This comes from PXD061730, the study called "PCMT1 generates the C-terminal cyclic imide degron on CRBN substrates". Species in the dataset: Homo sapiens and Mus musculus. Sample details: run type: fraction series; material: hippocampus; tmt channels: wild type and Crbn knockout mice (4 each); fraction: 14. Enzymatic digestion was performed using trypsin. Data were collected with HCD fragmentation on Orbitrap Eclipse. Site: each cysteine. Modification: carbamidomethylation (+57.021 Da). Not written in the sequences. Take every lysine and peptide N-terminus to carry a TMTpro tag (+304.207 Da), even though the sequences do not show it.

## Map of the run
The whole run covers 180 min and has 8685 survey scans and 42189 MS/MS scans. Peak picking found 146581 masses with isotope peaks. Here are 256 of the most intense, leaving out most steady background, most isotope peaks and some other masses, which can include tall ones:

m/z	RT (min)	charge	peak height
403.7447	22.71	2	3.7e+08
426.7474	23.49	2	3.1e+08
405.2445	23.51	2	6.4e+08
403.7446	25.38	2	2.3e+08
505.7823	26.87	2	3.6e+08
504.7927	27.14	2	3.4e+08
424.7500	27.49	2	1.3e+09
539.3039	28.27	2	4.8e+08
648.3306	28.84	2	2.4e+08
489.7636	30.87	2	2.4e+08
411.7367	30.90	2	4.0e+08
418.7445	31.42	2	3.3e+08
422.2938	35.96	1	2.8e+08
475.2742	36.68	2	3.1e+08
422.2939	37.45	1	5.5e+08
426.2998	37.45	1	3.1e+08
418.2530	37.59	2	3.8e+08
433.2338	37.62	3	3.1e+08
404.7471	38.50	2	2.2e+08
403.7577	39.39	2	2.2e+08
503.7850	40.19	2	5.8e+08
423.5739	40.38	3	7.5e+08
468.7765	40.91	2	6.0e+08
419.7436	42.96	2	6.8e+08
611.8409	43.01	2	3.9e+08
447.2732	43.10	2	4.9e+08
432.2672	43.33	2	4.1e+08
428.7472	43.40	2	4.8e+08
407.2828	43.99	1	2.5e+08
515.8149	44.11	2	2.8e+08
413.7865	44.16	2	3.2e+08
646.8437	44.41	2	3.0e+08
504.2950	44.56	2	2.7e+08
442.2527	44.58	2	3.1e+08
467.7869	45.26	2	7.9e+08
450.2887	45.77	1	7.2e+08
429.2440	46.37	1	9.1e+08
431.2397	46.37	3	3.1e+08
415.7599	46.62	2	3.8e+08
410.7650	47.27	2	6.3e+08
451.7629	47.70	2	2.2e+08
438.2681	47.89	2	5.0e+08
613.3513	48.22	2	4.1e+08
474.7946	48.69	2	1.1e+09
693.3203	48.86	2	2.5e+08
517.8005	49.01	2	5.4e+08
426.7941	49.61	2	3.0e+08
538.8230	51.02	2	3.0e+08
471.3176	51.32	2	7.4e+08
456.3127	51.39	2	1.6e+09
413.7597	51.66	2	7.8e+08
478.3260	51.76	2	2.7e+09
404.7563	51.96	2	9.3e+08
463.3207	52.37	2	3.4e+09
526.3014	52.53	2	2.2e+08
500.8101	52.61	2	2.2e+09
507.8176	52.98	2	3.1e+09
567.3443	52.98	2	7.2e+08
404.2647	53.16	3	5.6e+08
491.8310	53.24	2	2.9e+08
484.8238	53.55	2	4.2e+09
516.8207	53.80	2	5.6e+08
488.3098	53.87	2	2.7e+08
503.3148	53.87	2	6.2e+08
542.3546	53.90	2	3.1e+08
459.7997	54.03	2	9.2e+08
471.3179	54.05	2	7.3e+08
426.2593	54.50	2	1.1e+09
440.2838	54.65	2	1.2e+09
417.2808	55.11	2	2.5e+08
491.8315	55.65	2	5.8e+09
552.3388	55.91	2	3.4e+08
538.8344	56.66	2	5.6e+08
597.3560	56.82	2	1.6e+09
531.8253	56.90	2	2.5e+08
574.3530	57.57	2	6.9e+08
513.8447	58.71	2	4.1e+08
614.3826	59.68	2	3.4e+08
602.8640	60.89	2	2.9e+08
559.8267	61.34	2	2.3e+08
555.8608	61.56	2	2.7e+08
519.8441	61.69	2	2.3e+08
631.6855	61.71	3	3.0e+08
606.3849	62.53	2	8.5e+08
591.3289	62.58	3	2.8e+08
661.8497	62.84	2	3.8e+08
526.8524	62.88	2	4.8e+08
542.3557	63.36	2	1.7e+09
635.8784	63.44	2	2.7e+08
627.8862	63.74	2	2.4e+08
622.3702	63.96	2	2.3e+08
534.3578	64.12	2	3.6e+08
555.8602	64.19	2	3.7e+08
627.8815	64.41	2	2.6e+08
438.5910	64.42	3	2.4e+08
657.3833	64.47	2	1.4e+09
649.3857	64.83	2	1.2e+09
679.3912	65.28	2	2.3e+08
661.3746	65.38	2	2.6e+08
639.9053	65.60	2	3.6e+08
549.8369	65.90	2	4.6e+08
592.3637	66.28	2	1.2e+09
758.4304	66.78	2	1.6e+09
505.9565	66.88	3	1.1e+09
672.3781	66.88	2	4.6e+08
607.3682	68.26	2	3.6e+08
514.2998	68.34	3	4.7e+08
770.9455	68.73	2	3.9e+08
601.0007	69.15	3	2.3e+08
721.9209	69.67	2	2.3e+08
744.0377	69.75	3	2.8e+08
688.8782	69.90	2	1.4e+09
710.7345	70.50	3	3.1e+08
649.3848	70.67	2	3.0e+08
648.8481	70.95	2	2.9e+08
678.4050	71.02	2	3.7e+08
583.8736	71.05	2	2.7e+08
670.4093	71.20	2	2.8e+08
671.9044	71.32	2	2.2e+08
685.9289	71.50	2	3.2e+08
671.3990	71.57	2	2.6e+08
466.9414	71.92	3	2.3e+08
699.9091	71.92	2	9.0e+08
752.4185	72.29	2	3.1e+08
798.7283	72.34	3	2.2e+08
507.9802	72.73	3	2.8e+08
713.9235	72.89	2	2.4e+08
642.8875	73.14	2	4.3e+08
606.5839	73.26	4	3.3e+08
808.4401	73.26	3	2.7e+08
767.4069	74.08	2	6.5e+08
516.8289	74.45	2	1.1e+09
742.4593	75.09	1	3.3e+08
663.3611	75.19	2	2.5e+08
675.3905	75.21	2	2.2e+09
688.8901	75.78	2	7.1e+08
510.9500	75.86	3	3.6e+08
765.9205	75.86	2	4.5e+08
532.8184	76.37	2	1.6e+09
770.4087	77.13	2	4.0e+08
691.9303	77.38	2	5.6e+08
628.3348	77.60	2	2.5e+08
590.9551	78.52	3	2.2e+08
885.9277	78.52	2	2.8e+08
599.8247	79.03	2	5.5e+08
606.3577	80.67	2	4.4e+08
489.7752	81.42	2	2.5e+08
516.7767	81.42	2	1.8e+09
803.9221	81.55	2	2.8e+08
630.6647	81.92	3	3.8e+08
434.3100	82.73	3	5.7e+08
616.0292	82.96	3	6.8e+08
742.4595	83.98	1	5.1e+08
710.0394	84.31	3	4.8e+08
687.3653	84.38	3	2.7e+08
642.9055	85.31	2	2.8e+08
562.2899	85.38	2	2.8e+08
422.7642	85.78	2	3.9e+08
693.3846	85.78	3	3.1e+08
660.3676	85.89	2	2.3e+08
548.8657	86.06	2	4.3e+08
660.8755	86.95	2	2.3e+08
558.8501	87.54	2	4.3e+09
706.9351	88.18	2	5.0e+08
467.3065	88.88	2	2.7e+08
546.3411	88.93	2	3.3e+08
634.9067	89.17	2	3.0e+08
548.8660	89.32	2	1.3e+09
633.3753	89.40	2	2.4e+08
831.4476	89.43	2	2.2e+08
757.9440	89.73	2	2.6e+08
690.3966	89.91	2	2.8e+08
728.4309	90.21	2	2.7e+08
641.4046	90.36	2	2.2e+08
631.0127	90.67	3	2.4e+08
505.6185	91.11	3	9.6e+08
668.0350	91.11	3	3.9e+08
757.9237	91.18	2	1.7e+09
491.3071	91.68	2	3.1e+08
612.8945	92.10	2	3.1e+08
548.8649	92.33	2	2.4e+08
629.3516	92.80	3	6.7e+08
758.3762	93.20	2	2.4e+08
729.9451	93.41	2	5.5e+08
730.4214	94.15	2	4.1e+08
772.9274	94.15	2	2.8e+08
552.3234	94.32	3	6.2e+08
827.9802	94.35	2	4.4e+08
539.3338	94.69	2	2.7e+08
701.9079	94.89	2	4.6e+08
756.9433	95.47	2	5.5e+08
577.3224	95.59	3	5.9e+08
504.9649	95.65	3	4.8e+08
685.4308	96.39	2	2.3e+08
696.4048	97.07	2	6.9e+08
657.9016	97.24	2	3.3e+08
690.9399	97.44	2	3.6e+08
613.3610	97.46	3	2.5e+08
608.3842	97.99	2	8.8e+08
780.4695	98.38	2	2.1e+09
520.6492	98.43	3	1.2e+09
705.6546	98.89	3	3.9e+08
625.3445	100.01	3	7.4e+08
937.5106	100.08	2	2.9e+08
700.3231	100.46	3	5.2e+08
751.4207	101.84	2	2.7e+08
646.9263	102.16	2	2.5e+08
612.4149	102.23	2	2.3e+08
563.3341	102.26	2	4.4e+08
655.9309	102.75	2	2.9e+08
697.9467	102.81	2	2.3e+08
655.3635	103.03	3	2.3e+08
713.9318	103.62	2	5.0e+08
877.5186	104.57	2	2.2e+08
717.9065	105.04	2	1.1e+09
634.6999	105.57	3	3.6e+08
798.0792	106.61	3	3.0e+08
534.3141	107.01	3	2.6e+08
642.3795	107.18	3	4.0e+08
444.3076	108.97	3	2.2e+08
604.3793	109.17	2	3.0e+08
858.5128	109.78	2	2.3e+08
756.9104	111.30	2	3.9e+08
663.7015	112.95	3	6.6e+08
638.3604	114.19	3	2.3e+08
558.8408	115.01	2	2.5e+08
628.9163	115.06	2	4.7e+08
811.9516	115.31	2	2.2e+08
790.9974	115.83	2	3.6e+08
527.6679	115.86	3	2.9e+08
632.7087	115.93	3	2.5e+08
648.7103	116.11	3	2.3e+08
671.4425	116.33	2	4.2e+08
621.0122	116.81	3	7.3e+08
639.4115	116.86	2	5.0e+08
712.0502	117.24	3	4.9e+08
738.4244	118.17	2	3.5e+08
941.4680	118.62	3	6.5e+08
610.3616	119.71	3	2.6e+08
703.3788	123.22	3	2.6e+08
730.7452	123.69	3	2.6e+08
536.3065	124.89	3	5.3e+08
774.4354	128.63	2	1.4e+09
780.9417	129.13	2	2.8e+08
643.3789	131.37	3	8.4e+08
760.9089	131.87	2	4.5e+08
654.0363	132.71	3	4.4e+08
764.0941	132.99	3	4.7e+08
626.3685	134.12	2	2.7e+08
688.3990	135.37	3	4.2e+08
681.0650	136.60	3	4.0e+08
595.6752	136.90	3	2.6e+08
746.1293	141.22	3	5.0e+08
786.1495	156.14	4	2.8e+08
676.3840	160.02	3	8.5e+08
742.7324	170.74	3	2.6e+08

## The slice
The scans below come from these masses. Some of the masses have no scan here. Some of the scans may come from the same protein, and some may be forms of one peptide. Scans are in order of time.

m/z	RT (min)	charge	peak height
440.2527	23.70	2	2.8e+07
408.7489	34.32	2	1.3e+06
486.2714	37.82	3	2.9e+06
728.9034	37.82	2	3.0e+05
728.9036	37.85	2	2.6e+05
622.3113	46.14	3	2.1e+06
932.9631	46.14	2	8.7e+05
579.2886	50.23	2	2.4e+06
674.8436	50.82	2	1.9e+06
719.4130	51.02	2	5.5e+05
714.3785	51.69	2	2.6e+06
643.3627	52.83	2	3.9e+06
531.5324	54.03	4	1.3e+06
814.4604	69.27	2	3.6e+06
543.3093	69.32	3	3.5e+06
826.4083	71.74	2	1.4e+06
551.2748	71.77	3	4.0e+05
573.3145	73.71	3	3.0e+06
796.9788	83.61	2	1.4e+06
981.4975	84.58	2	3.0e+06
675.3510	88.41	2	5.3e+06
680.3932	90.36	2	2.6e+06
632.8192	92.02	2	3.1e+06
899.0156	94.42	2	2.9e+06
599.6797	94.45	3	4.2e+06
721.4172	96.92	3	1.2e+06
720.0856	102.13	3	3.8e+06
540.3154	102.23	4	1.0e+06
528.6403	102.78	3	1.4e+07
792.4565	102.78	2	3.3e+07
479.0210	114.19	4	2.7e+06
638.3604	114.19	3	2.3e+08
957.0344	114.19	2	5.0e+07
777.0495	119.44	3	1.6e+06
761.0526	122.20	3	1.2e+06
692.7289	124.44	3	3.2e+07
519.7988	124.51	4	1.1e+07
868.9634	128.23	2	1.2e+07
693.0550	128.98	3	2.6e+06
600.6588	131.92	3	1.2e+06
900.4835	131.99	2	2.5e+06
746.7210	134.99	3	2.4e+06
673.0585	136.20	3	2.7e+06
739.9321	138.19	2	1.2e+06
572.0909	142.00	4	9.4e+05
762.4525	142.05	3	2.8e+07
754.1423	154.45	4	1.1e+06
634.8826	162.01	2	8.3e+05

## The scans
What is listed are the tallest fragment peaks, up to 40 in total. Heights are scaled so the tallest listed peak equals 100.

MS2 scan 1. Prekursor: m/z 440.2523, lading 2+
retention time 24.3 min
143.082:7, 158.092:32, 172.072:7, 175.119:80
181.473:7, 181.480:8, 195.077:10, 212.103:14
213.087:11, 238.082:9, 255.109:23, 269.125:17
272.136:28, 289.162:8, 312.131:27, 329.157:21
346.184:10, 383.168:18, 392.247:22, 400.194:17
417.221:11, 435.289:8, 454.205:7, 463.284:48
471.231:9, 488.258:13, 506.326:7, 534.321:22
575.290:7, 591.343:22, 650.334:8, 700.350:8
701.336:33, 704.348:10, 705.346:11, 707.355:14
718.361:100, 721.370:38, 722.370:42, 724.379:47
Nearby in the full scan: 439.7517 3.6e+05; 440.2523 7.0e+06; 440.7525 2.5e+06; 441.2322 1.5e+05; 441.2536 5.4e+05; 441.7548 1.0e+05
Peaks accounted for: 175.119: y1; 289.162: y3; 346.184: y4; 417.221: y5; 488.258: y6; 392.247: b1; 463.284: b2; 534.321: b3; 591.343: b4; 158.092: y1-17; 272.136: y3-17; 329.157: y4-17; 400.194: y5-17; 471.231: y6-17; 435.289: a2; 506.326: a3; 143.082: internal-AA; 172.072: internal-GGG
Interpretation: SAAGGGR
Confidence: 0.98
Source protein: Uncharacterized protein (Q8BLW8)

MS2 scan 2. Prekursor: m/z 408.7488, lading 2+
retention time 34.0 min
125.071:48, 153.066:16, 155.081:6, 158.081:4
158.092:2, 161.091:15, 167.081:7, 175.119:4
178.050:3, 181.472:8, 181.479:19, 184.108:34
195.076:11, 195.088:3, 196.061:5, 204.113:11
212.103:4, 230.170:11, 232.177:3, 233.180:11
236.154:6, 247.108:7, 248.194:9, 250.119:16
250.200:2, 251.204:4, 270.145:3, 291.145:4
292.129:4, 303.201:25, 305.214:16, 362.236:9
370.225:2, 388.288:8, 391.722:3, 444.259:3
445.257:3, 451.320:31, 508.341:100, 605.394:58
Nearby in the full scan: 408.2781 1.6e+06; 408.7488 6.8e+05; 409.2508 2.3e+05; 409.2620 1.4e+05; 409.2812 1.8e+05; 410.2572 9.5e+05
Peaks accounted for: -
Interpretation: no reliable match

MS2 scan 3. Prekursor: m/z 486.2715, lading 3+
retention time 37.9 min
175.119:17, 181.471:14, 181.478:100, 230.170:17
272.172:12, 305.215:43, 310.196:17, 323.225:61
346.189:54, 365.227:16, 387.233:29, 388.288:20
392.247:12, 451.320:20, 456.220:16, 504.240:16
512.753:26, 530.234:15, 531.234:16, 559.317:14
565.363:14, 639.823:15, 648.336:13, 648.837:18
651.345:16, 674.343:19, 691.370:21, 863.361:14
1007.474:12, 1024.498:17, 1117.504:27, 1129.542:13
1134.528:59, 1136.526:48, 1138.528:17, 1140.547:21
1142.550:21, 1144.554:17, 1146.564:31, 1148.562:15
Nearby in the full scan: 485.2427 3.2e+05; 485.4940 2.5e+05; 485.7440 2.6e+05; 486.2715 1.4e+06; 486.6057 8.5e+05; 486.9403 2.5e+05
Peaks accounted for: 451.320: y1; 565.363: y2; 691.370: b3; 346.189: b3^2; 559.317: b2-17; 674.343: b3-17; 305.215: tag ion
Interpretation: RDDSNNK
Confidence: 0.90
Source protein: Zinc finger protein 638 (Znf638, Q61464)

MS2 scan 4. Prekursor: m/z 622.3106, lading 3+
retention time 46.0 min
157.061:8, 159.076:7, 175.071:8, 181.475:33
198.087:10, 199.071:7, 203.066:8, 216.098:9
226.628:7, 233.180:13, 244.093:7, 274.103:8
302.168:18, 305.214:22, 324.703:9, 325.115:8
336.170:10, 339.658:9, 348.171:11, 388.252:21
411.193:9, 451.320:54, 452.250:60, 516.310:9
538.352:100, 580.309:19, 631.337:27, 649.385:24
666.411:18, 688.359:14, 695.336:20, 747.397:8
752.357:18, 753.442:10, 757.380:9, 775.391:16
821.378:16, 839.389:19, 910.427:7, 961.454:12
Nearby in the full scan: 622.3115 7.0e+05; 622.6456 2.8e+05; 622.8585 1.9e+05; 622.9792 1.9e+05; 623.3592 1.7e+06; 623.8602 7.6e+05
Peaks accounted for: 451.320: y1; 538.352: y2; 666.411: y3; 753.442: y4; 452.250: b1; 580.309: b2; 695.336: b3; 752.357: b4; 839.389: b5; 910.427: b6; 649.385: y3-17; 324.703: y3-18^2; 516.310: b2-64; 631.337: b3-64; 688.359: b4-64; 775.391: b5-64; 821.378: b5-18; 961.454: b7-64; 157.061: internal-SS-18; 159.076: internal-SA; 175.071: internal-SS; 198.087: internal-SQ-18; 203.066: internal-DS; 216.098: internal-SQ; 244.093: internal-QD; 274.103: internal-SAD; 305.214: tag ion
Interpretation: M(ox)QDGSADSSQSK
Confidence: 0.99
Source protein: Calcium-transporting ATPase (Atp2b2, F8WHB1)

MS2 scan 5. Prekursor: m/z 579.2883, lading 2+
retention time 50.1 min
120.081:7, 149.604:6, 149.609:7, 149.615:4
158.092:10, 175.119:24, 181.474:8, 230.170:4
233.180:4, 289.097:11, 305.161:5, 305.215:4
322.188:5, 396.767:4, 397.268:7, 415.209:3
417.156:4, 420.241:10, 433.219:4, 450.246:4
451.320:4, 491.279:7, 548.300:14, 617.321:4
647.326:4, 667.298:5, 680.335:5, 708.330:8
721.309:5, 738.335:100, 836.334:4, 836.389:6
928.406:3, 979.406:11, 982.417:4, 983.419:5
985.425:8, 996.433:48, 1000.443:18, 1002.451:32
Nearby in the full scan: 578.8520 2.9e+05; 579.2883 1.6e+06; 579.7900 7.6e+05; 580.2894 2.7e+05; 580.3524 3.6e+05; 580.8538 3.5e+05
Peaks accounted for: 175.119: y1; 322.188: y2; 450.246: y3; 667.298: y5; 738.335: y6; 420.241: b1; 491.279: b2; 548.300: b3; 708.330: b4; 836.389: b5; 158.092: y1-17; 305.161: y2-17; 433.219: y3-17; 721.309: y6-17; 680.335: a4; 289.097: internal-CQ; 417.156: internal-AGCQ; 120.081: imm F; 305.215: tag ion
Interpretation: DAGCQFR
Confidence: 0.99
Source protein: Calmodulin-regulated spectrin-associated protein 1 (Camsap1, A2AHC3)

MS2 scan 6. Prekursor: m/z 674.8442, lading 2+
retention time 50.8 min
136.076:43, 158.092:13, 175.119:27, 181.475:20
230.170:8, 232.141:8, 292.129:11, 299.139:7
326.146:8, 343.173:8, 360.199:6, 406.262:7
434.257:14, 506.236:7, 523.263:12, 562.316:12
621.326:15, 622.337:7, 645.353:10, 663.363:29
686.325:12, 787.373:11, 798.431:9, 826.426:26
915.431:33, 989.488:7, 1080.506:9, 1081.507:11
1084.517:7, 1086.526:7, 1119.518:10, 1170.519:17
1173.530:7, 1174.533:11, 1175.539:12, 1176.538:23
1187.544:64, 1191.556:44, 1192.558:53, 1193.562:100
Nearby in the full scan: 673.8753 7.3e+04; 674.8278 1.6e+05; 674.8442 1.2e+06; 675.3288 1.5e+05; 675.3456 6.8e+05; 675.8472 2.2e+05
Peaks accounted for: 175.119: y1; 232.141: y2; 360.199: y3; 523.263: y4; 686.325: y5; 787.373: y6; 915.431: y7; 434.257: b1; 562.316: b2; 663.363: b3; 826.426: b4; 989.488: b5; 158.092: y1-17; 343.173: y3-17; 506.236: y4-17; 645.353: b3-18; 406.262: a1; 798.431: a4; 136.076: imm Y
Interpretation: EQTYYQGR
Confidence: 0.99
Source protein: SHC-transforming protein 3 (Shc3, Q61120)

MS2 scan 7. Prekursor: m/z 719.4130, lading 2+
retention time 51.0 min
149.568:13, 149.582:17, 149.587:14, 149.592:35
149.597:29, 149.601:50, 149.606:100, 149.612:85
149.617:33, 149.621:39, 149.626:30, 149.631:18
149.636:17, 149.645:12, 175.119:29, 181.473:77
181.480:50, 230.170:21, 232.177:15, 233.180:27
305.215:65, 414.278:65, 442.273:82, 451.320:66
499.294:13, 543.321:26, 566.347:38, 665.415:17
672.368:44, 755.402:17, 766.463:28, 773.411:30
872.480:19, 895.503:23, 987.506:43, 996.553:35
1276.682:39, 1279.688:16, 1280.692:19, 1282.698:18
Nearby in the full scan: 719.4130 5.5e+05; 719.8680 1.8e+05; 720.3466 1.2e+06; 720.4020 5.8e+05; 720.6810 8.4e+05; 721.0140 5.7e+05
Peaks accounted for: 451.320: y1; 566.347: y2; 665.415: y3; 766.463: y4; 895.503: y5; 996.553: y6; 442.273: b1; 543.321: b2; 672.368: b3; 773.411: b4; 872.480: b5; 987.506: b6; 755.402: b4-18; 414.278: a1; 305.215: tag ion
Interpretation: HTETVDK
Confidence: 0.99
Source protein: Zinc finger protein 638 (Znf638, Q61464)

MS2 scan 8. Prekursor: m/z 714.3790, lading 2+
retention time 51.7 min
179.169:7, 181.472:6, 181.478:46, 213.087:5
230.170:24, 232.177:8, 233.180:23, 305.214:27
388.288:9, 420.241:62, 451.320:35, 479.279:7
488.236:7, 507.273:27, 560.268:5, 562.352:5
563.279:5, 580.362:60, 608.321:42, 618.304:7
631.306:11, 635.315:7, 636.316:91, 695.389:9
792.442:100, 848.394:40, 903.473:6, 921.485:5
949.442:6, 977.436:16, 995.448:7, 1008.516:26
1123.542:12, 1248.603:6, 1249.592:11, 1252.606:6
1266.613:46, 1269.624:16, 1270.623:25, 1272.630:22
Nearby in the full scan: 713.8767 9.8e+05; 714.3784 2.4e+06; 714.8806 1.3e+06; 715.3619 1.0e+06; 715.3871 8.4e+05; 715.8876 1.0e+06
Peaks accounted for: 451.320: y1; 580.362: y2; 695.389: y3; 792.442: y4; 921.485: y5; 1008.516: y6; 420.241: b1; 507.273: b2; 636.316: b3; 848.394: b5; 977.436: b6; 562.352: y2-18; 903.473: y5-18; 618.304: b3-18; 479.279: a2; 608.321: a3; 949.442: a6; 213.087: internal-PD; 305.214: tag ion
Interpretation: DSEPDEK
Confidence: 0.99
Source protein: Zinc finger protein 638 (Znf638, Q61464)

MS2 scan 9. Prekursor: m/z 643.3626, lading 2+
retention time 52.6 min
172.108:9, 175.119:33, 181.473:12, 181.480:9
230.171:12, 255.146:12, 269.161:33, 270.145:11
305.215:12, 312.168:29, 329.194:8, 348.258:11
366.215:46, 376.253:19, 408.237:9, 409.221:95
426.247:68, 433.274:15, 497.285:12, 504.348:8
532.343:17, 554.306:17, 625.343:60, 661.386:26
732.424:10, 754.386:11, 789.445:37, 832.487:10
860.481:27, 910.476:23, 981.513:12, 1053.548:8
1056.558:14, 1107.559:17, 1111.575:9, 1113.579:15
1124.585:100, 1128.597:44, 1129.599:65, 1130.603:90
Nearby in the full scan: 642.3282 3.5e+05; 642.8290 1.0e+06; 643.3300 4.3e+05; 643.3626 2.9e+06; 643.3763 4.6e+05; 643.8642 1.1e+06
Peaks accounted for: 175.119: y1; 329.194: y3; 426.247: y4; 497.285: y5; 554.306: y6; 625.343: y7; 754.386: y8; 910.476: y10; 376.253: b1; 433.274: b2; 532.343: b3; 661.386: b4; 732.424: b5; 789.445: b6; 860.481: b7; 312.168: y3-17; 408.237: y4-18; 409.221: y4-17; 348.258: a1; 504.348: a3; 832.487: a7; 305.215: tag ion
Interpretation: AGVEAGAPPGR
Confidence: 0.99
Source protein: Proton-coupled zinc antiporter SLC30A1 (Slc30a1, Q60738)

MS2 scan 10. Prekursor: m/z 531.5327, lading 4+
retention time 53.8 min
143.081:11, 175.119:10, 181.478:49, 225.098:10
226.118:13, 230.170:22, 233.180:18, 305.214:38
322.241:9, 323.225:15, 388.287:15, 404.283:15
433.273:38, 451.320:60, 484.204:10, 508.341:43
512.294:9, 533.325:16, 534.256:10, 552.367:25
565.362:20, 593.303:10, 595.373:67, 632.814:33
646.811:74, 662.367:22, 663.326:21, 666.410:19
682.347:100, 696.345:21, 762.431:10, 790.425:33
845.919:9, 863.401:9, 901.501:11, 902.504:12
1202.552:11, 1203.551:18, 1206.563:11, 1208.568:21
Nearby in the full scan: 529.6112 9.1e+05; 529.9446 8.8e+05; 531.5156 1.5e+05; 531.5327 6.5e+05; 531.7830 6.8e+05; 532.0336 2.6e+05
Peaks accounted for: 451.320: y1; 508.341: y2; 595.373: y3; 845.919: y12^2; 433.273: b1; 593.303: b2; 534.256: b6^2; 646.811: b8^2; 696.345: b9^2; 305.214: tag ion
Interpretation: QCCGTRPQVHSGK
Confidence: 0.99
Source protein: Proton-coupled zinc antiporter SLC30A1 (Slc30a1, Q60738)

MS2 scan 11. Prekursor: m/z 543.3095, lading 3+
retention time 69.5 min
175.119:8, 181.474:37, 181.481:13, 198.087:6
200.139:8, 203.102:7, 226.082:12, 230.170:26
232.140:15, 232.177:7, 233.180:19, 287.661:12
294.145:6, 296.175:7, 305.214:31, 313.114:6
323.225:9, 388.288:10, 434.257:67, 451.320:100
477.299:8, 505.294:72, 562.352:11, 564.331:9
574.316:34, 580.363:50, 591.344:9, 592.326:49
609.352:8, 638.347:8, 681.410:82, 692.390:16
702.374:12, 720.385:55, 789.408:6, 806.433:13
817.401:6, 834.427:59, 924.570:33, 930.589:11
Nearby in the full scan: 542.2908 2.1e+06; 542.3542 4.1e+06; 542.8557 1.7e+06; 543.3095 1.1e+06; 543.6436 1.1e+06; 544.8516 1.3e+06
Peaks accounted for: 451.320: y1; 580.363: y2; 681.410: y3; 434.257: b1; 505.294: b2; 592.326: b3; 720.385: b4; 834.427: b5; 562.352: y2-18; 574.316: b3-18; 702.374: b4-18; 817.401: b5-17; 477.299: a2; 564.331: a3; 692.390: a4; 806.433: a5; 305.214: tag ion
Interpretation: EASQNITEK
Confidence: 0.99
Source protein: Mitochondrial translation release factor in rescue (Mtrfr, Q80VP5)

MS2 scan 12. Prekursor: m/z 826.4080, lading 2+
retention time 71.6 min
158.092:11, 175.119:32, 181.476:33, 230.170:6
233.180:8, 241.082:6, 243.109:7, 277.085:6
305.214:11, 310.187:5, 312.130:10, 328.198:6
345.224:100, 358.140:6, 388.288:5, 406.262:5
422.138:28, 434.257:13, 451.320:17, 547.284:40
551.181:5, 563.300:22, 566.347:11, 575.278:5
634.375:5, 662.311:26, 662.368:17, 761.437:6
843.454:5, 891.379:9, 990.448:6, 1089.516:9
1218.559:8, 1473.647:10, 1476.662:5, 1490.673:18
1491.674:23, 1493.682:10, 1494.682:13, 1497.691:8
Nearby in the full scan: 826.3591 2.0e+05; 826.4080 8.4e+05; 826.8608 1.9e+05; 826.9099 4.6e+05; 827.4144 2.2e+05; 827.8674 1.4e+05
Peaks accounted for: 175.119: y1; 345.224: y3; 547.284: y5; 662.311: y6; 891.379: y9; 990.448: y10; 1089.516: y11; 1218.559: y12; 434.257: b1; 563.300: b2; 662.368: b3; 761.437: b4; 158.092: y1-17; 328.198: y3-17; 406.262: a1; 634.375: a3; 305.214: tag ion
Interpretation: EEVVGGDDSDGLR
Confidence: 0.99
Source protein: Transcriptional repressor protein YY1 (Yy1, Q00899)

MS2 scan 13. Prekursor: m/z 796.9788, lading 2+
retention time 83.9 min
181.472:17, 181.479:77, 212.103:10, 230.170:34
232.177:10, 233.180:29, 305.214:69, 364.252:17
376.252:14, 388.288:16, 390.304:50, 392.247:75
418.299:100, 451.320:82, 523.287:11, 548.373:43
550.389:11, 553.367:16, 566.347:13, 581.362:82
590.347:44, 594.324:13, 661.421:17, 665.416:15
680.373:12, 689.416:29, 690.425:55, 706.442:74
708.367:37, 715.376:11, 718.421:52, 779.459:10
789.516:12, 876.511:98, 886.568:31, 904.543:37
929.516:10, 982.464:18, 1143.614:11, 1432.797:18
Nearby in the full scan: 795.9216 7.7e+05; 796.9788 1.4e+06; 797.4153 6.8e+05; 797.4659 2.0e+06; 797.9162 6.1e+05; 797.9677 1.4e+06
Peaks accounted for: 451.320: y1; 706.442: y4; 904.543: y6; 392.247: b1; 590.347: b3; 689.416: b4; 364.252: a1; 661.421: a4; 305.214: tag ion
Interpretation: SPTVPTPGTK
Confidence: 0.99
Source protein: Calmodulin-regulated spectrin-associated protein 1 (Camsap1, A2AHC3)

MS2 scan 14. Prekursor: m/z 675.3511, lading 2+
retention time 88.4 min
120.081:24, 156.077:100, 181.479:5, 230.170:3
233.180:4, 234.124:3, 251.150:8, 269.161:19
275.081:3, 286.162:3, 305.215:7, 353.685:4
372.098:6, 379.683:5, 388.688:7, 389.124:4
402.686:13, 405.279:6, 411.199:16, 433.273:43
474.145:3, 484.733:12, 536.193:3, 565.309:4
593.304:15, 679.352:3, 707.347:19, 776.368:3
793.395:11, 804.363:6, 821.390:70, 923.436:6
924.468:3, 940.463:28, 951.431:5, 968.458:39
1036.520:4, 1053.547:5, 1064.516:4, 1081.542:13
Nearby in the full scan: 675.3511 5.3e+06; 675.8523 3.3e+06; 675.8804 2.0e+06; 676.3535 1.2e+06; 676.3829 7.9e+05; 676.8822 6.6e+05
Peaks accounted for: 156.077: y1; 269.161: y2; 433.273: b1; 593.304: b2; 707.347: b3; 821.390: b4; 968.458: b5; 1081.542: b6; 251.150: y2-18; 804.363: b4-17; 951.431: b5-17; 1064.516: b6-17; 405.279: a1; 565.309: a2; 679.352: a3; 793.395: a4; 940.463: a5; 1053.547: a6; 275.081: internal-CN; 389.124: internal-CNN; 536.193: internal-CNNF; 120.081: imm F; 305.215: tag ion
Interpretation: QCNNFLLH
Confidence: 0.99
Source protein: Voltage-dependent calcium channel subunit alpha-2/delta-2 (Cacna2d2, Q6PHS9)

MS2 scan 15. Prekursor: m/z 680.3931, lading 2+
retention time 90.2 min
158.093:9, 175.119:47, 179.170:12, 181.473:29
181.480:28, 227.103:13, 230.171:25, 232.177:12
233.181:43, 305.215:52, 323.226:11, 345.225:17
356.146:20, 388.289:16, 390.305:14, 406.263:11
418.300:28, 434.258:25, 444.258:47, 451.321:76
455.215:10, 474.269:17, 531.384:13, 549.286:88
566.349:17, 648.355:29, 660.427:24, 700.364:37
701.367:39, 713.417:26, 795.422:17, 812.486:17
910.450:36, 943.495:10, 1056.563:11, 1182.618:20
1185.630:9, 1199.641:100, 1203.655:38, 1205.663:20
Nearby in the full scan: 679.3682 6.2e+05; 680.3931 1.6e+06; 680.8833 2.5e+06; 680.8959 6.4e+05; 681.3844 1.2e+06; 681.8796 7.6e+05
Peaks accounted for: 175.119: y1; 345.225: y3; 474.269: y4; 700.364: y6; 418.300: b1; 531.384: b2; 660.427: b3; 158.093: y1-17; 390.305: a1; 305.215: tag ion
Interpretation: LIEPEEVAR
Confidence: 0.99
Source protein: ETS translocation variant 4 (Etv4, P28322) (or a close relative)

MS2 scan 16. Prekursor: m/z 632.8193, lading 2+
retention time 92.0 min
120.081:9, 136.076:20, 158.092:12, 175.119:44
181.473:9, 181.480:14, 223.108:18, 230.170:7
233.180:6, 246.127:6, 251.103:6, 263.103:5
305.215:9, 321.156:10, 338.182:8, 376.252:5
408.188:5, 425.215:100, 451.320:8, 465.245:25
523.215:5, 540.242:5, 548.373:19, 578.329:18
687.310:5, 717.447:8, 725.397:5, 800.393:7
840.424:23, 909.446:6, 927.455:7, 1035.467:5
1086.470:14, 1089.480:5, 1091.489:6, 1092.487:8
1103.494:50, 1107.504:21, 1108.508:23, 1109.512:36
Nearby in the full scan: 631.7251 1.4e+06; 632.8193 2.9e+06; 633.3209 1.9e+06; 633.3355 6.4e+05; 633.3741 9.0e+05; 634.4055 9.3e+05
Peaks accounted for: 175.119: y1; 338.182: y2; 425.215: y3; 540.242: y4; 687.310: y5; 800.393: y6; 465.245: b1; 578.329: b2; 725.397: b3; 840.424: b4; 927.455: b5; 158.092: y1-17; 321.156: y2-17; 408.188: y3-17; 523.215: y4-17; 909.446: b5-18; 223.108: internal-SY-28; 251.103: internal-SY; 263.103: internal-FD; 120.081: imm F; 136.076: imm Y; 305.215: tag ion
Interpretation: CLFDSYR
Confidence: 0.99
Source protein: Calmodulin-regulated spectrin-associated protein 1 (Camsap1, A2AHC3)

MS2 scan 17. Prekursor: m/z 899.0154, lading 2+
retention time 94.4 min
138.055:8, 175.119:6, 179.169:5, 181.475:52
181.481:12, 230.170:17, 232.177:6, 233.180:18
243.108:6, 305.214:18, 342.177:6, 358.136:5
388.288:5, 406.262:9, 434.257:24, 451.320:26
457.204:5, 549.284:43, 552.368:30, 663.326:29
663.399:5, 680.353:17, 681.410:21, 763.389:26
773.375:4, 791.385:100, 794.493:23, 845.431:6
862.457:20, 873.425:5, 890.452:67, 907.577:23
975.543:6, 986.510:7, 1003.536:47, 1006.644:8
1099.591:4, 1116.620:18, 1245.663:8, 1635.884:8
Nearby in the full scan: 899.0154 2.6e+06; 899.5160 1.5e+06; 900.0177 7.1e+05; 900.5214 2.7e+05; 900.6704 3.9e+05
Peaks accounted for: 451.320: y1; 552.368: y2; 681.410: y3; 794.493: y4; 907.577: y5; 1006.644: y6; 434.257: b1; 549.284: b2; 663.326: b3; 791.385: b4; 890.452: b5; 1003.536: b6; 1116.620: b7; 1245.663: b8; 663.399: y3-18; 773.375: b4-18; 873.425: b5-17; 986.510: b6-17; 1099.591: b7-17; 406.262: a1; 763.389: a4; 862.457: a5; 975.543: a6; 243.108: internal-NQ; 342.177: internal-NQV; 358.136: internal-DNQ; 457.204: internal-DNQV; 305.214: tag ion
Interpretation: EDNQVLLETK
Confidence: 0.99
Source protein: Girdin (Ccdc88a, Q5SNZ0)

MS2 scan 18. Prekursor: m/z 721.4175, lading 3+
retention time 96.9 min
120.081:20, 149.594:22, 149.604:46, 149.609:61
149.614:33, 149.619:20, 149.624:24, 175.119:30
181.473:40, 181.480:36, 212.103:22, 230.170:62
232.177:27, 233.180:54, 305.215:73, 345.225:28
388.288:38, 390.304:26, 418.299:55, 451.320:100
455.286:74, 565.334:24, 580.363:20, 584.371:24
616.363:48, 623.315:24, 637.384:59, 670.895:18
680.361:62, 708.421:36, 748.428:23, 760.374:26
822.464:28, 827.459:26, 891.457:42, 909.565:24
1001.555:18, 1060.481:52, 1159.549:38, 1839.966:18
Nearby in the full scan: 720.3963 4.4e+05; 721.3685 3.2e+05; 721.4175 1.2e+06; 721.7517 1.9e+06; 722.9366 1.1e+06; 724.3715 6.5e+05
Peaks accounted for: 451.320: y1; 580.363: y2; 637.384: y3; 708.421: y4; 822.464: y5; 909.565: b3; 455.286: b3^2; 670.895: b6^2; 305.215: tag ion
Interpretation: KGDLQW(kyn)NAGEK
Confidence: 0.85
Source protein: Clathrin coat assembly protein AP180 (Snap91, Q61548)

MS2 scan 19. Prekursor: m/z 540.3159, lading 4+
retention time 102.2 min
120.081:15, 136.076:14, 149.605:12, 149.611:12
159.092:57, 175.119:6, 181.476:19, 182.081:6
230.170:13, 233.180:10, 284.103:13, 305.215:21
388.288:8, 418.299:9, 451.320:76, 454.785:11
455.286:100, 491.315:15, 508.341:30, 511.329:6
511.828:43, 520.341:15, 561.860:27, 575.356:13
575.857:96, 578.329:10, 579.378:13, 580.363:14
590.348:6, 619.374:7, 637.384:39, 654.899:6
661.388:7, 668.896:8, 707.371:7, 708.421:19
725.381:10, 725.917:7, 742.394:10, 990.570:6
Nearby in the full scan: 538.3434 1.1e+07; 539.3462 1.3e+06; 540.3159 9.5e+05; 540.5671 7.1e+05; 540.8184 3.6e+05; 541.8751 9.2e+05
Relative to scan 18, the neutral mass is about 4.00 Da lighter. The peaks in common include that scan's b3^2, y1, y2, y3 and y4. Shifted by that mass, divided by the ion's charge: that scan's b6^2 to 668.896.
Peaks accounted for: 451.320: y1; 580.363: y2; 637.384: y3; 708.421: y4; 455.286: b3^2; 511.828: b4^2; 575.857: b5^2; 668.896: b6^2; 725.917: b7^2; 619.374: y3-18; 159.092: imm W; 305.215: tag ion
Interpretation: KGDLQWNAGEK
Confidence: 0.99
Source protein: Clathrin coat assembly protein AP180 (Snap91, Q61548)

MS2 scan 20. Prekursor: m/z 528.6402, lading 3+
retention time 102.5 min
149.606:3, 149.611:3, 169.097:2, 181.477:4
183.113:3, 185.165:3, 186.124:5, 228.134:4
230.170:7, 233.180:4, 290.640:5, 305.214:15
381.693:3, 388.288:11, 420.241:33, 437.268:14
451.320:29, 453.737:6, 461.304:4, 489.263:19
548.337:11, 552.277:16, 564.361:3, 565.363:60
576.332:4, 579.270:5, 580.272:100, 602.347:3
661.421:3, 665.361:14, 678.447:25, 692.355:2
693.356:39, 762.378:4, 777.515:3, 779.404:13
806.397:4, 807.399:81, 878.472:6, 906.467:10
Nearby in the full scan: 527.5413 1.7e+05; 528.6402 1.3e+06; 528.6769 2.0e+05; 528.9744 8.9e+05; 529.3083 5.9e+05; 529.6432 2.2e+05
Peaks accounted for: 451.320: y1; 565.363: y2; 678.447: y3; 777.515: y4; 420.241: b1; 580.272: b2; 693.356: b3; 807.399: b4; 906.467: b5; 548.337: y2-17; 661.421: y3-17; 552.277: a2; 665.361: a3; 779.404: a4; 878.472: a5; 228.134: internal-LN; 305.214: tag ion
Interpretation: DCLNVLNK
Confidence: 0.99
Source protein: Prefoldin subunit 5 (Pfdn5, Q9WU28)

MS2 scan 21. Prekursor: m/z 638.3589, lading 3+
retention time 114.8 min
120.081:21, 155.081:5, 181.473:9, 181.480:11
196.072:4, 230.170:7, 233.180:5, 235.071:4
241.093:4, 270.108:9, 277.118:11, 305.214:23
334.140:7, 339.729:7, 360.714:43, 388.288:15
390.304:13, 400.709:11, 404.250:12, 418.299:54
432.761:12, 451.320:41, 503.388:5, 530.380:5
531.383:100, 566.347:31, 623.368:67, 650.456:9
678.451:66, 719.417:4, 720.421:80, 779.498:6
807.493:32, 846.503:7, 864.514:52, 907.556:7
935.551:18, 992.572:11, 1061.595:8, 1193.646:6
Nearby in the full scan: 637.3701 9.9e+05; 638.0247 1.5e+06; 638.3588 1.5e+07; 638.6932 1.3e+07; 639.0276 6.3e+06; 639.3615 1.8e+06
Peaks accounted for: 451.320: y1; 566.347: y2; 623.368: y3; 720.421: y4; 360.714: y4^2; 418.299: b1; 531.383: b2; 678.451: b3; 807.493: b4; 864.514: b5; 935.551: b6; 992.572: b7; 1193.646: b9; 846.503: b5-18; 1061.595: b8-18; 390.304: a1; 503.388: a2; 650.456: a3; 779.498: a4; 907.556: a6; 155.081: internal-PG; 270.108: internal-PGD; 277.118: internal-FE; 334.140: internal-FEG; 120.081: imm F; 305.214: tag ion
Interpretation: LLFEGAGSNPGDK
Confidence: 0.99
Source protein: V-type proton ATPase subunit d 1 (Atp6v0d1, P51863)

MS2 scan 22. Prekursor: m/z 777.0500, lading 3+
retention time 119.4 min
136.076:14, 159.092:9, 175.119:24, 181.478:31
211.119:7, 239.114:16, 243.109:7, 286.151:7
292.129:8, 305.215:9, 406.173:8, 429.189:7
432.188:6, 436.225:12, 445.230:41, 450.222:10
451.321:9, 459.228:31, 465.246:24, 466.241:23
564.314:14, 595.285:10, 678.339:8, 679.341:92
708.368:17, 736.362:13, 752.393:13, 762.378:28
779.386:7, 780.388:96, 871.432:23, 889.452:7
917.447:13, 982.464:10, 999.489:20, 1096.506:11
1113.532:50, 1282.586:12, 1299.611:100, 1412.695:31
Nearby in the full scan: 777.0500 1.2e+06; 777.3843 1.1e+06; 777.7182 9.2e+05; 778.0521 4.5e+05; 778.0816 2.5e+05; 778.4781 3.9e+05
Peaks accounted for: 175.119: y1; 466.241: y3; 595.285: y4; 708.368: y5; 871.432: y6; 999.489: y7; 1113.532: y8; 1299.611: y9; 1412.695: y10; 465.246: b1; 564.314: b2; 679.341: b3; 780.388: b4; 917.447: b5; 459.228: b5^2; 286.151: y2-17; 982.464: y7-17; 1096.506: y8-17; 1282.586: y9-17; 762.378: b4-18; 450.222: b5-18^2; 752.393: a4; 889.452: a5; 211.119: internal-TH-28; 239.114: internal-TH; 243.109: internal-NQ; 292.129: internal-QY; 406.173: internal-NQY; 429.189: internal-WNQ; 136.076: imm Y; 159.092: imm W; 305.215: tag ion
Interpretation: CVDTHIWNQYLEYQR
Confidence: 0.99
Source protein: Damage-control phosphatase ARMT1 (Armt1, A6H630)

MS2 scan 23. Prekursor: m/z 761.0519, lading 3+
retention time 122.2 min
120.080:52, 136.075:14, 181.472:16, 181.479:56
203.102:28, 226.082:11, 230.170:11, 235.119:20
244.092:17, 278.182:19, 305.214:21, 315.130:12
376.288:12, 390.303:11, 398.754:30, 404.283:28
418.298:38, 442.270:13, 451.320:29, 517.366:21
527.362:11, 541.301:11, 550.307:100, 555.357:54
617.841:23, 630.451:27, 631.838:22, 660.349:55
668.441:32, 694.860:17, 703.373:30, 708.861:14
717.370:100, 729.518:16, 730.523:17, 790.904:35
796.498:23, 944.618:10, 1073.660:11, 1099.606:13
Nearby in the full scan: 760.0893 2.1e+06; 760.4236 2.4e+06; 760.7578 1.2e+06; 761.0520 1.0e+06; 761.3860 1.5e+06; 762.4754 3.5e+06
Peaks accounted for: 203.102: y2; 418.298: b1; 555.357: b2; 278.182: b2^2; 668.441: b3; 796.498: b4; 398.754: b4^2; 442.270: b5^2; 1099.606: b7; 550.307: b7^2; 631.838: b8^2; 660.349: b9^2; 717.370: b10^2; 790.904: b11^2; 541.301: b7-18^2; 708.861: b10-17^2; 390.303: a1; 527.362: a2; 226.082: internal-NE-18; 244.092: internal-NE; 315.130: internal-ANE; 120.080: imm F; 136.075: imm Y; 305.214: tag ion
Interpretation: LHLQSTDYGNFLANEASP
Confidence: 0.99
Source protein: V-type proton ATPase subunit d 1 (Atp6v0d1, P51863)

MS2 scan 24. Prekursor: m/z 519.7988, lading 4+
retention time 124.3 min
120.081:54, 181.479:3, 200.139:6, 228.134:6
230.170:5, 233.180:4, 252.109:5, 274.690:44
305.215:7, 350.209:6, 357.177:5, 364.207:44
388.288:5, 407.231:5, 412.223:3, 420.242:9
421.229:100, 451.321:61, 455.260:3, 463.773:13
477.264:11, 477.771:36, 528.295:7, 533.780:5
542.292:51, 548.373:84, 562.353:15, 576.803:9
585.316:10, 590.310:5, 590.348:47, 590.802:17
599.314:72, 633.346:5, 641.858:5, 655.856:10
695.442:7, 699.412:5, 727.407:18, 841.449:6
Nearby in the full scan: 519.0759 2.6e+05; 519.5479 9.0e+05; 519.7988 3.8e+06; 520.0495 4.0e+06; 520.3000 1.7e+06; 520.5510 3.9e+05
Peaks accounted for: 451.321: y1; 548.373: y2; 274.690: y2^2; 695.442: y3; 420.242: b1; 477.264: b2; 590.348: b3; 727.407: b4; 364.207: b4^2; 841.449: b5; 421.229: b5^2; 477.771: b6^2; 542.292: b7^2; 599.314: b8^2; 655.856: b9^2; 412.223: b5-18^2; 533.780: b7-17^2; 590.310: b8-18^2; 590.802: b8-17^2; 562.353: a3; 699.412: a4; 200.139: internal-NL-28; 228.134: internal-NL; 252.109: internal-HN; 357.177: internal-NLE; 120.081: imm F; 305.215: tag ion
Interpretation: DGIHNLENIAFPK
Confidence: 0.99
Source protein: Proteasome subunit beta type-2 (Psmb2, Q9R1P3)

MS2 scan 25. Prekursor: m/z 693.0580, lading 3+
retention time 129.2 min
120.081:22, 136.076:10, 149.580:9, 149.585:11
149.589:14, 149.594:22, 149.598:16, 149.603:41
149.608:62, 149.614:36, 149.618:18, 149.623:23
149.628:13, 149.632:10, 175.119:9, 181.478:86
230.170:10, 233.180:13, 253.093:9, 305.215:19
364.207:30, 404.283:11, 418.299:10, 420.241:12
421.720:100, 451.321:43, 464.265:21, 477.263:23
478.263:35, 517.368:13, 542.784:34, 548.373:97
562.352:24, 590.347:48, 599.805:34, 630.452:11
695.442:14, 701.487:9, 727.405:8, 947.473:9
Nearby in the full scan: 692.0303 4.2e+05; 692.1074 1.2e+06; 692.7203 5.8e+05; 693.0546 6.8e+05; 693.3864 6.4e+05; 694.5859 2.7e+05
Compared with scan 24, this peptide measures about 0.99 Da heavier. The peaks in common include that scan's b1, b2, b3, b4, b4^2, y1, y2 and y3. Shifted by that mass, divided by the ion's charge: scan 24's b5^2 to 421.720, b6^2 to 478.263, b7^2 to 542.784, b8^2 to 599.805.
Peaks accounted for: 451.321: y1; 548.373: y2; 695.442: y3; 420.241: b1; 477.263: b2; 590.347: b3; 727.405: b4; 364.207: b4^2; 421.720: b5^2; 478.263: b6^2; 542.784: b7^2; 599.805: b8^2; 562.352: a3; 253.093: internal-HN(deam); 120.081: imm F; 305.215: tag ion
Interpretation: DGIHN(deam)LENIAFPK
Confidence: 0.99
Source protein: Proteasome subunit beta type-2 (Psmb2, Q9R1P3)

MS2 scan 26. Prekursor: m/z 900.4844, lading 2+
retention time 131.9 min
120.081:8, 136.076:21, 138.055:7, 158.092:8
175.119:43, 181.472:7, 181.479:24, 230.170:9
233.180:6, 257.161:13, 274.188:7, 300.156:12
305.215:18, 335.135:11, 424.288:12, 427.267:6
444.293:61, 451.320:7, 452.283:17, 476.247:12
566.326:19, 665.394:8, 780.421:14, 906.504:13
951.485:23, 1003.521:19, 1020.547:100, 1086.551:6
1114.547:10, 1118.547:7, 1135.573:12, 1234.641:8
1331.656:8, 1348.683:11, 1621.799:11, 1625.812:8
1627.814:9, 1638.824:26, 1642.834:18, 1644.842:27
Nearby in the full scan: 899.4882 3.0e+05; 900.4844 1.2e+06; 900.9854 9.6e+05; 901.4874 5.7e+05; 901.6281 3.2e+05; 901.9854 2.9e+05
Peaks accounted for: 175.119: y1; 274.188: y2; 444.293: y4; 906.504: y8; 1020.547: y9; 1135.573: y10; 1234.641: y11; 1348.683: y12; 452.283: b1; 566.326: b2; 665.394: b3; 780.421: b4; 951.485: b6; 1114.547: b7; 158.092: y1-17; 257.161: y2-17; 427.267: y4-17; 1003.521: y9-17; 1118.547: y10-17; 1331.656: y12-17; 424.288: a1; 1086.551: a7; 300.156: internal-LEG; 335.135: internal-NGY; 120.081: imm F; 136.076: imm Y; 305.215: tag ion
Interpretation: FNVDNGYLEGLVR
Confidence: 0.99
Source protein: V-type proton ATPase subunit d 1 (Atp6v0d1, P51863)

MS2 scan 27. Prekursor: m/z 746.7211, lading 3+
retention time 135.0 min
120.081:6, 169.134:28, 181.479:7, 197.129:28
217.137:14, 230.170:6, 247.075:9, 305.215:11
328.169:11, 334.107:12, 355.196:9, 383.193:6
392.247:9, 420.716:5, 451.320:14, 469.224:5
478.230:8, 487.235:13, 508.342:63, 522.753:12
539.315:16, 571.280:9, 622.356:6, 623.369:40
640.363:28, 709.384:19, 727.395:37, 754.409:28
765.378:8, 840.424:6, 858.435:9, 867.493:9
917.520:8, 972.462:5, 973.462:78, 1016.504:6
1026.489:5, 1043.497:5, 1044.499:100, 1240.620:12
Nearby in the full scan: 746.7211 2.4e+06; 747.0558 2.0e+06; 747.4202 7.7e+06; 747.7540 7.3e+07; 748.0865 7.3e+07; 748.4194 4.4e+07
Peaks accounted for: 451.320: y1; 508.342: y2; 623.369: y3; 754.409: y4; 867.493: y5; 392.247: b1; 539.315: b2; 640.363: b3; 727.395: b4; 858.435: b5; 973.462: b6; 1044.499: b7; 1240.620: b9; 622.356: b3-18; 709.384: b4-18; 840.424: b5-18; 1026.489: b7-18; 1016.504: a7; 169.134: internal-PV-28; 197.129: internal-PV; 247.075: internal-MD; 328.169: internal-PVM; 334.107: internal-SMD; 383.193: internal-DAPV; 120.081: imm F; 305.215: tag ion
Interpretation: SFTSMDAPVMIMN(deam)GK
Confidence: 0.99
Source protein: Gamma-adducin (Add3, Q9QYB5)

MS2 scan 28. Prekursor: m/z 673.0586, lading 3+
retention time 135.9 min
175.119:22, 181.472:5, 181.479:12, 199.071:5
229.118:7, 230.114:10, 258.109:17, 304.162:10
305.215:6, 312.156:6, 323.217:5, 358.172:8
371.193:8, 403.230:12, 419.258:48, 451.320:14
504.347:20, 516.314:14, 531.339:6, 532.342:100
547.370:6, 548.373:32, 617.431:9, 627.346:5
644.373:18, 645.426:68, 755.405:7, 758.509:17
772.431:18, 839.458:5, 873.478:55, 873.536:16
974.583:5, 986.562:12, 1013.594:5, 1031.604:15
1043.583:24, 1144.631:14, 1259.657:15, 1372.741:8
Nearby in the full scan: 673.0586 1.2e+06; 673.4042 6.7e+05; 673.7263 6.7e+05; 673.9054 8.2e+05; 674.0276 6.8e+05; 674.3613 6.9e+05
Peaks accounted for: 175.119: y1; 304.162: y2; 403.230: y3; 516.314: y4; 644.373: y5; 772.431: y6; 873.478: y7; 986.562: y8; 1043.583: y9; 1144.631: y10; 1259.657: y11; 1372.741: y12; 419.258: b1; 532.342: b2; 645.426: b3; 758.509: b4; 873.536: b5; 974.583: b6; 1031.604: b7; 627.346: y5-17; 755.405: y6-17; 1013.594: b7-18; 504.347: a2; 617.431: a3; 229.118: internal-LD; 230.114: internal-TQ; 358.172: internal-TQQ; 305.215: tag ion
Interpretation: NLILDTGITQQLVER
Confidence: 0.99
Source protein: Voltage-dependent calcium channel subunit alpha-2/delta-2 (Cacna2d2, Q6PHS9)

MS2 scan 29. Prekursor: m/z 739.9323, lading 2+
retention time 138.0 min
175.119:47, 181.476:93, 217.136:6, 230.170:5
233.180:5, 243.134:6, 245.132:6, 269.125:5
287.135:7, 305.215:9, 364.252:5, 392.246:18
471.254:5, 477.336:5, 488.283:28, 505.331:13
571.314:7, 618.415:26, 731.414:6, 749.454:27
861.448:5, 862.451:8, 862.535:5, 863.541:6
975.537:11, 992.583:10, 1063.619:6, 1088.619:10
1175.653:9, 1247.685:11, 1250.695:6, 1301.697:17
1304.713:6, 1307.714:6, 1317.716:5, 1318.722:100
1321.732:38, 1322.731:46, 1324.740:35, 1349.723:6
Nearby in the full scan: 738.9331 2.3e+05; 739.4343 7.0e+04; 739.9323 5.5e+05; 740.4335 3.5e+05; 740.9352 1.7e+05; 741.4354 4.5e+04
Peaks accounted for: 175.119: y1; 488.283: y4; 861.448: y7; 392.246: b1; 505.331: b2; 618.415: b3; 749.454: b4; 862.535: b5; 287.135: y2-17; 471.254: y4-17; 364.252: a1; 477.336: a2; 731.414: prec-17^2; 305.215: tag ion
Interpretation: SIIMLEALER
Confidence: 0.99
Source protein: Small nuclear ribonucleoprotein G (Snrpg, P62309) (or a close relative)

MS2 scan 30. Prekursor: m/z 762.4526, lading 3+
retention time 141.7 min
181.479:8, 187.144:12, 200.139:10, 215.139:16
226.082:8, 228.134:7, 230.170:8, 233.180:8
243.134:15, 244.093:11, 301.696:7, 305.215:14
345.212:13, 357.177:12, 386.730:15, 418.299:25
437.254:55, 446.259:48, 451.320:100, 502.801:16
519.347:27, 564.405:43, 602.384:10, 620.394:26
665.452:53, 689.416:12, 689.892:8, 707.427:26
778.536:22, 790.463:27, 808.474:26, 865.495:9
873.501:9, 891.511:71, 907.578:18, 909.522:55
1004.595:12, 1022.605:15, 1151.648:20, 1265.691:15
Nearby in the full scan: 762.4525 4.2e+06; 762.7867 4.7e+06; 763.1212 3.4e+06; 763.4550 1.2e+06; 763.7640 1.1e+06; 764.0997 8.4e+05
Peaks accounted for: 451.320: y1; 564.405: y2; 665.452: y3; 778.536: y4; 907.578: y5; 418.299: b1; 519.347: b2; 620.394: b3; 707.427: b4; 808.474: b5; 909.522: b6; 1022.605: b7; 1151.648: b8; 1265.691: b9; 602.384: b3-18; 689.416: b4-18; 790.463: b5-18; 891.511: b6-18; 1004.595: b7-18; 187.144: internal-TI-28; 200.139: internal-NI-28; 215.139: internal-TI; 226.082: internal-EN-18; 228.134: internal-NI; 243.134: internal-IE; 244.093: internal-EN; 357.177: internal-IEN; 305.215: tag ion
Interpretation: LTTSTTIENIEITIK
Confidence: 0.99
Source protein: Gamma-adducin (Add3, Q9QYB5)

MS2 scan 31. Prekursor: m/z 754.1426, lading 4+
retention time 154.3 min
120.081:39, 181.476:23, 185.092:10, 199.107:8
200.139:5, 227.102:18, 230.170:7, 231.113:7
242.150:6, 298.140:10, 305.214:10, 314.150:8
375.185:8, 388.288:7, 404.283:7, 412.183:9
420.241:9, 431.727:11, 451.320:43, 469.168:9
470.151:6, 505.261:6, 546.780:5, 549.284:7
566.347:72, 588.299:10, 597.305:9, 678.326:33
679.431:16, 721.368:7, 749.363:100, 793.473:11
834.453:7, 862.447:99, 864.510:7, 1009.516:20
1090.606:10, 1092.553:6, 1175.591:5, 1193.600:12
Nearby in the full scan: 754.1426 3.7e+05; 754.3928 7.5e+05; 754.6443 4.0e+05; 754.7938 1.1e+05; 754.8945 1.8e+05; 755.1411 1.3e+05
Peaks accounted for: 451.320: y1; 566.347: y2; 679.431: y3; 793.473: y4; 864.510: y5; 1090.606: y7; 420.241: b1; 549.284: b2; 678.326: b3; 749.363: b4; 862.447: b5; 1009.516: b6; 1092.553: b7-18; 1193.600: b8-18; 721.368: a4; 834.453: a5; 199.107: internal-PE-28; 227.102: internal-PE; 242.150: internal-IQ; 298.140: internal-PEA; 412.183: internal-PEAN; 120.081: imm F; 305.214: tag ion
Interpretation: DEEALFTTLIQENDPEANIDK
Confidence: 0.99
Source protein: Zinc finger protein 638 (Znf638, Q61464)

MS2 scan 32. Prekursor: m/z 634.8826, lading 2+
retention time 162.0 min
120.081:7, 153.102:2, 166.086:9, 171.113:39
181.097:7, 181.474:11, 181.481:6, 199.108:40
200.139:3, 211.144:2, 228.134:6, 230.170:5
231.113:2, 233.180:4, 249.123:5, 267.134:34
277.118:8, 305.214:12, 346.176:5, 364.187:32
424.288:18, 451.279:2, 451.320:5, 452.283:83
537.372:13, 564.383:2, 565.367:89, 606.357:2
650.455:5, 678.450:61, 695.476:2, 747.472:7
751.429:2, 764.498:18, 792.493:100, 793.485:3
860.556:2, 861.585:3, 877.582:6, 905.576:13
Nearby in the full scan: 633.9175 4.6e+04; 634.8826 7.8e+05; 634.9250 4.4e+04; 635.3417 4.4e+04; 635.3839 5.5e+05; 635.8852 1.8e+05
Peaks accounted for: 166.086: y1; 267.134: y2; 364.187: y3; 452.283: b1; 565.367: b2; 678.450: b3; 792.493: b4; 905.576: b5; 249.123: y2-18; 346.176: y3-18; 424.288: a1; 537.372: a2; 650.455: a3; 764.498: a4; 877.582: a5; 171.113: internal-PT-28; 181.097: internal-PT-18; 199.108: internal-PT; 200.139: internal-LN-28; 211.144: internal-LP; 228.134: internal-LN; 120.081: imm F; 305.214: tag ion
Interpretation: FILNLPTF
Confidence: 0.99
Source protein: Proteasome subunit beta type-2 (Psmb2, Q9R1P3)

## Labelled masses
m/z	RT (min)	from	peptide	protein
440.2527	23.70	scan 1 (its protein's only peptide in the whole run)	SAAGGGR	Uncharacterized protein (Q8BLW8) (rests on one peptide)
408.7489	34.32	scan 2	no label	-
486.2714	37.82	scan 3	RDDSNNK	Znf638
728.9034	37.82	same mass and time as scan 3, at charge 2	RDDSNNK	Znf638
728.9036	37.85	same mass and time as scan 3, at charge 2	RDDSNNK	Znf638
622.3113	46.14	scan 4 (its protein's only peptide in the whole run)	M(ox)QDGSADSSQSK	Atp2b2 (rests on one peptide)
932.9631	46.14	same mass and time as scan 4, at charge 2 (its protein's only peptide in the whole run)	M(ox)QDGSADSSQSK	Atp2b2 (rests on one peptide)
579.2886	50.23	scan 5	DAGCQFR	Camsap1
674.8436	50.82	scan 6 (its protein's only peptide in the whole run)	EQTYYQGR	Shc3 (rests on one peptide)
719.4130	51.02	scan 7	HTETVDK	Znf638
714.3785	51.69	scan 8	DSEPDEK	Znf638
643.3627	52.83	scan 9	AGVEAGAPPGR	Slc30a1
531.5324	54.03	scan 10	QCCGTRPQVHSGK	Slc30a1
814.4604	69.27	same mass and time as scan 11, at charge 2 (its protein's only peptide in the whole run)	EASQNITEK	Mtrfr (rests on one peptide)
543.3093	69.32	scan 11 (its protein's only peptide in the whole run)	EASQNITEK	Mtrfr (rests on one peptide)
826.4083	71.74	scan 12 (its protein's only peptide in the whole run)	EEVVGGDDSDGLR	Yy1 (rests on one peptide)
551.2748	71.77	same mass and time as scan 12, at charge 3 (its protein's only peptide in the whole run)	EEVVGGDDSDGLR	Yy1 (rests on one peptide)
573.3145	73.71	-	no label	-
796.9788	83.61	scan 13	SPTVPTPGTK	Camsap1
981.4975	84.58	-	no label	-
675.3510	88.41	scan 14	QCNNFLLH	Cacna2d2
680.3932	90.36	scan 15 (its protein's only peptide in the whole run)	LIEPEEVAR	Etv4 (or a close relative) (rests on one peptide)
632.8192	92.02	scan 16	CLFDSYR	Camsap1
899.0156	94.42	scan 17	EDNQVLLETK	Ccdc88a
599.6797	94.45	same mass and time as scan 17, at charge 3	EDNQVLLETK	Ccdc88a
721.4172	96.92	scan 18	KGDLQW(kyn)NAGEK	Snap91
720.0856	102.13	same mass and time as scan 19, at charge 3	KGDLQWNAGEK	Snap91
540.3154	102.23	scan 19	KGDLQWNAGEK	Snap91
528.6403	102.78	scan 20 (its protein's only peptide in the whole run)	DCLNVLNK	Pfdn5 (rests on one peptide)
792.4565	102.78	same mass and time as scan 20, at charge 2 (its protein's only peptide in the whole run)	DCLNVLNK	Pfdn5 (rests on one peptide)
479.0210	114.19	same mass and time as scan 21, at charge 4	LLFEGAGSNPGDK	Atp6v0d1
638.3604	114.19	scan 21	LLFEGAGSNPGDK	Atp6v0d1
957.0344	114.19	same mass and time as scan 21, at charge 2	LLFEGAGSNPGDK	Atp6v0d1
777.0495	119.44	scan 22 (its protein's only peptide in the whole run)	CVDTHIWNQYLEYQR	Armt1 (rests on one peptide)
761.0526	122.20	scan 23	LHLQSTDYGNFLANEASP	Atp6v0d1
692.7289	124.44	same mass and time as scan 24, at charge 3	DGIHNLENIAFPK	Psmb2
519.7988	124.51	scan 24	DGIHNLENIAFPK	Psmb2
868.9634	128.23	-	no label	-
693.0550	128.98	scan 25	DGIHN(deam)LENIAFPK	Psmb2
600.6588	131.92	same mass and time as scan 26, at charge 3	FNVDNGYLEGLVR	Atp6v0d1
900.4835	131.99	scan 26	FNVDNGYLEGLVR	Atp6v0d1
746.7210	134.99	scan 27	SFTSMDAPVMIMN(deam)GK	Add3
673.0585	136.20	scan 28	NLILDTGITQQLVER	Cacna2d2
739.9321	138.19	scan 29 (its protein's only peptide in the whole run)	SIIMLEALER	Snrpg (or a close relative) (rests on one peptide)
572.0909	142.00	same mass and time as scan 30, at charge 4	LTTSTTIENIEITIK	Add3
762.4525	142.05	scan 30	LTTSTTIENIEITIK	Add3
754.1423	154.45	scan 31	DEEALFTTLIQENDPEANIDK	Znf638
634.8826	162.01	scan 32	FILNLPTF	Psmb2

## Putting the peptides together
- Scans 3, 7, 8 and 31: 4 peptides of Zinc finger protein 638 (Znf638, Q61464). These scans cover residues 597-603, 982-1002, 1499-1505 and 1874-1880 of its 1960 residues.
- Scans 5, 13 and 16: 3 peptides of Calmodulin-regulated spectrin-associated protein 1 (Camsap1, A2AHC3). These scans cover residues 1041-1050, 1145-1151 and 1497-1503 of its 1581 residues.
- Scans 9 and 10: 2 peptides of Proton-coupled zinc antiporter SLC30A1 (Slc30a1, Q60738). These scans cover residues 167-177 and 440-452 of its 503 residues.
- Scans 14 and 28: 2 peptides of Voltage-dependent calcium channel subunit alpha-2/delta-2 (Cacna2d2, Q6PHS9). These scans cover residues 724-746 of its 1154 residues.
- Scans 21, 23 and 26: 3 peptides of V-type proton ATPase subunit d 1 (Atp6v0d1, P51863). These scans cover residues 9-21, 47-64 and 276-288 of its 351 residues.
- Scans 24, 25 and 32: 2 peptides of Proteasome subunit beta type-2 (Psmb2, Q9R1P3). These scans cover residues 171-178 and 186-198 of its 201 residues.
- Scans 27 and 30: 2 peptides of Gamma-adducin (Add3, Q9QYB5). These scans cover residues 618-632 and 649-663 of its 706 residues.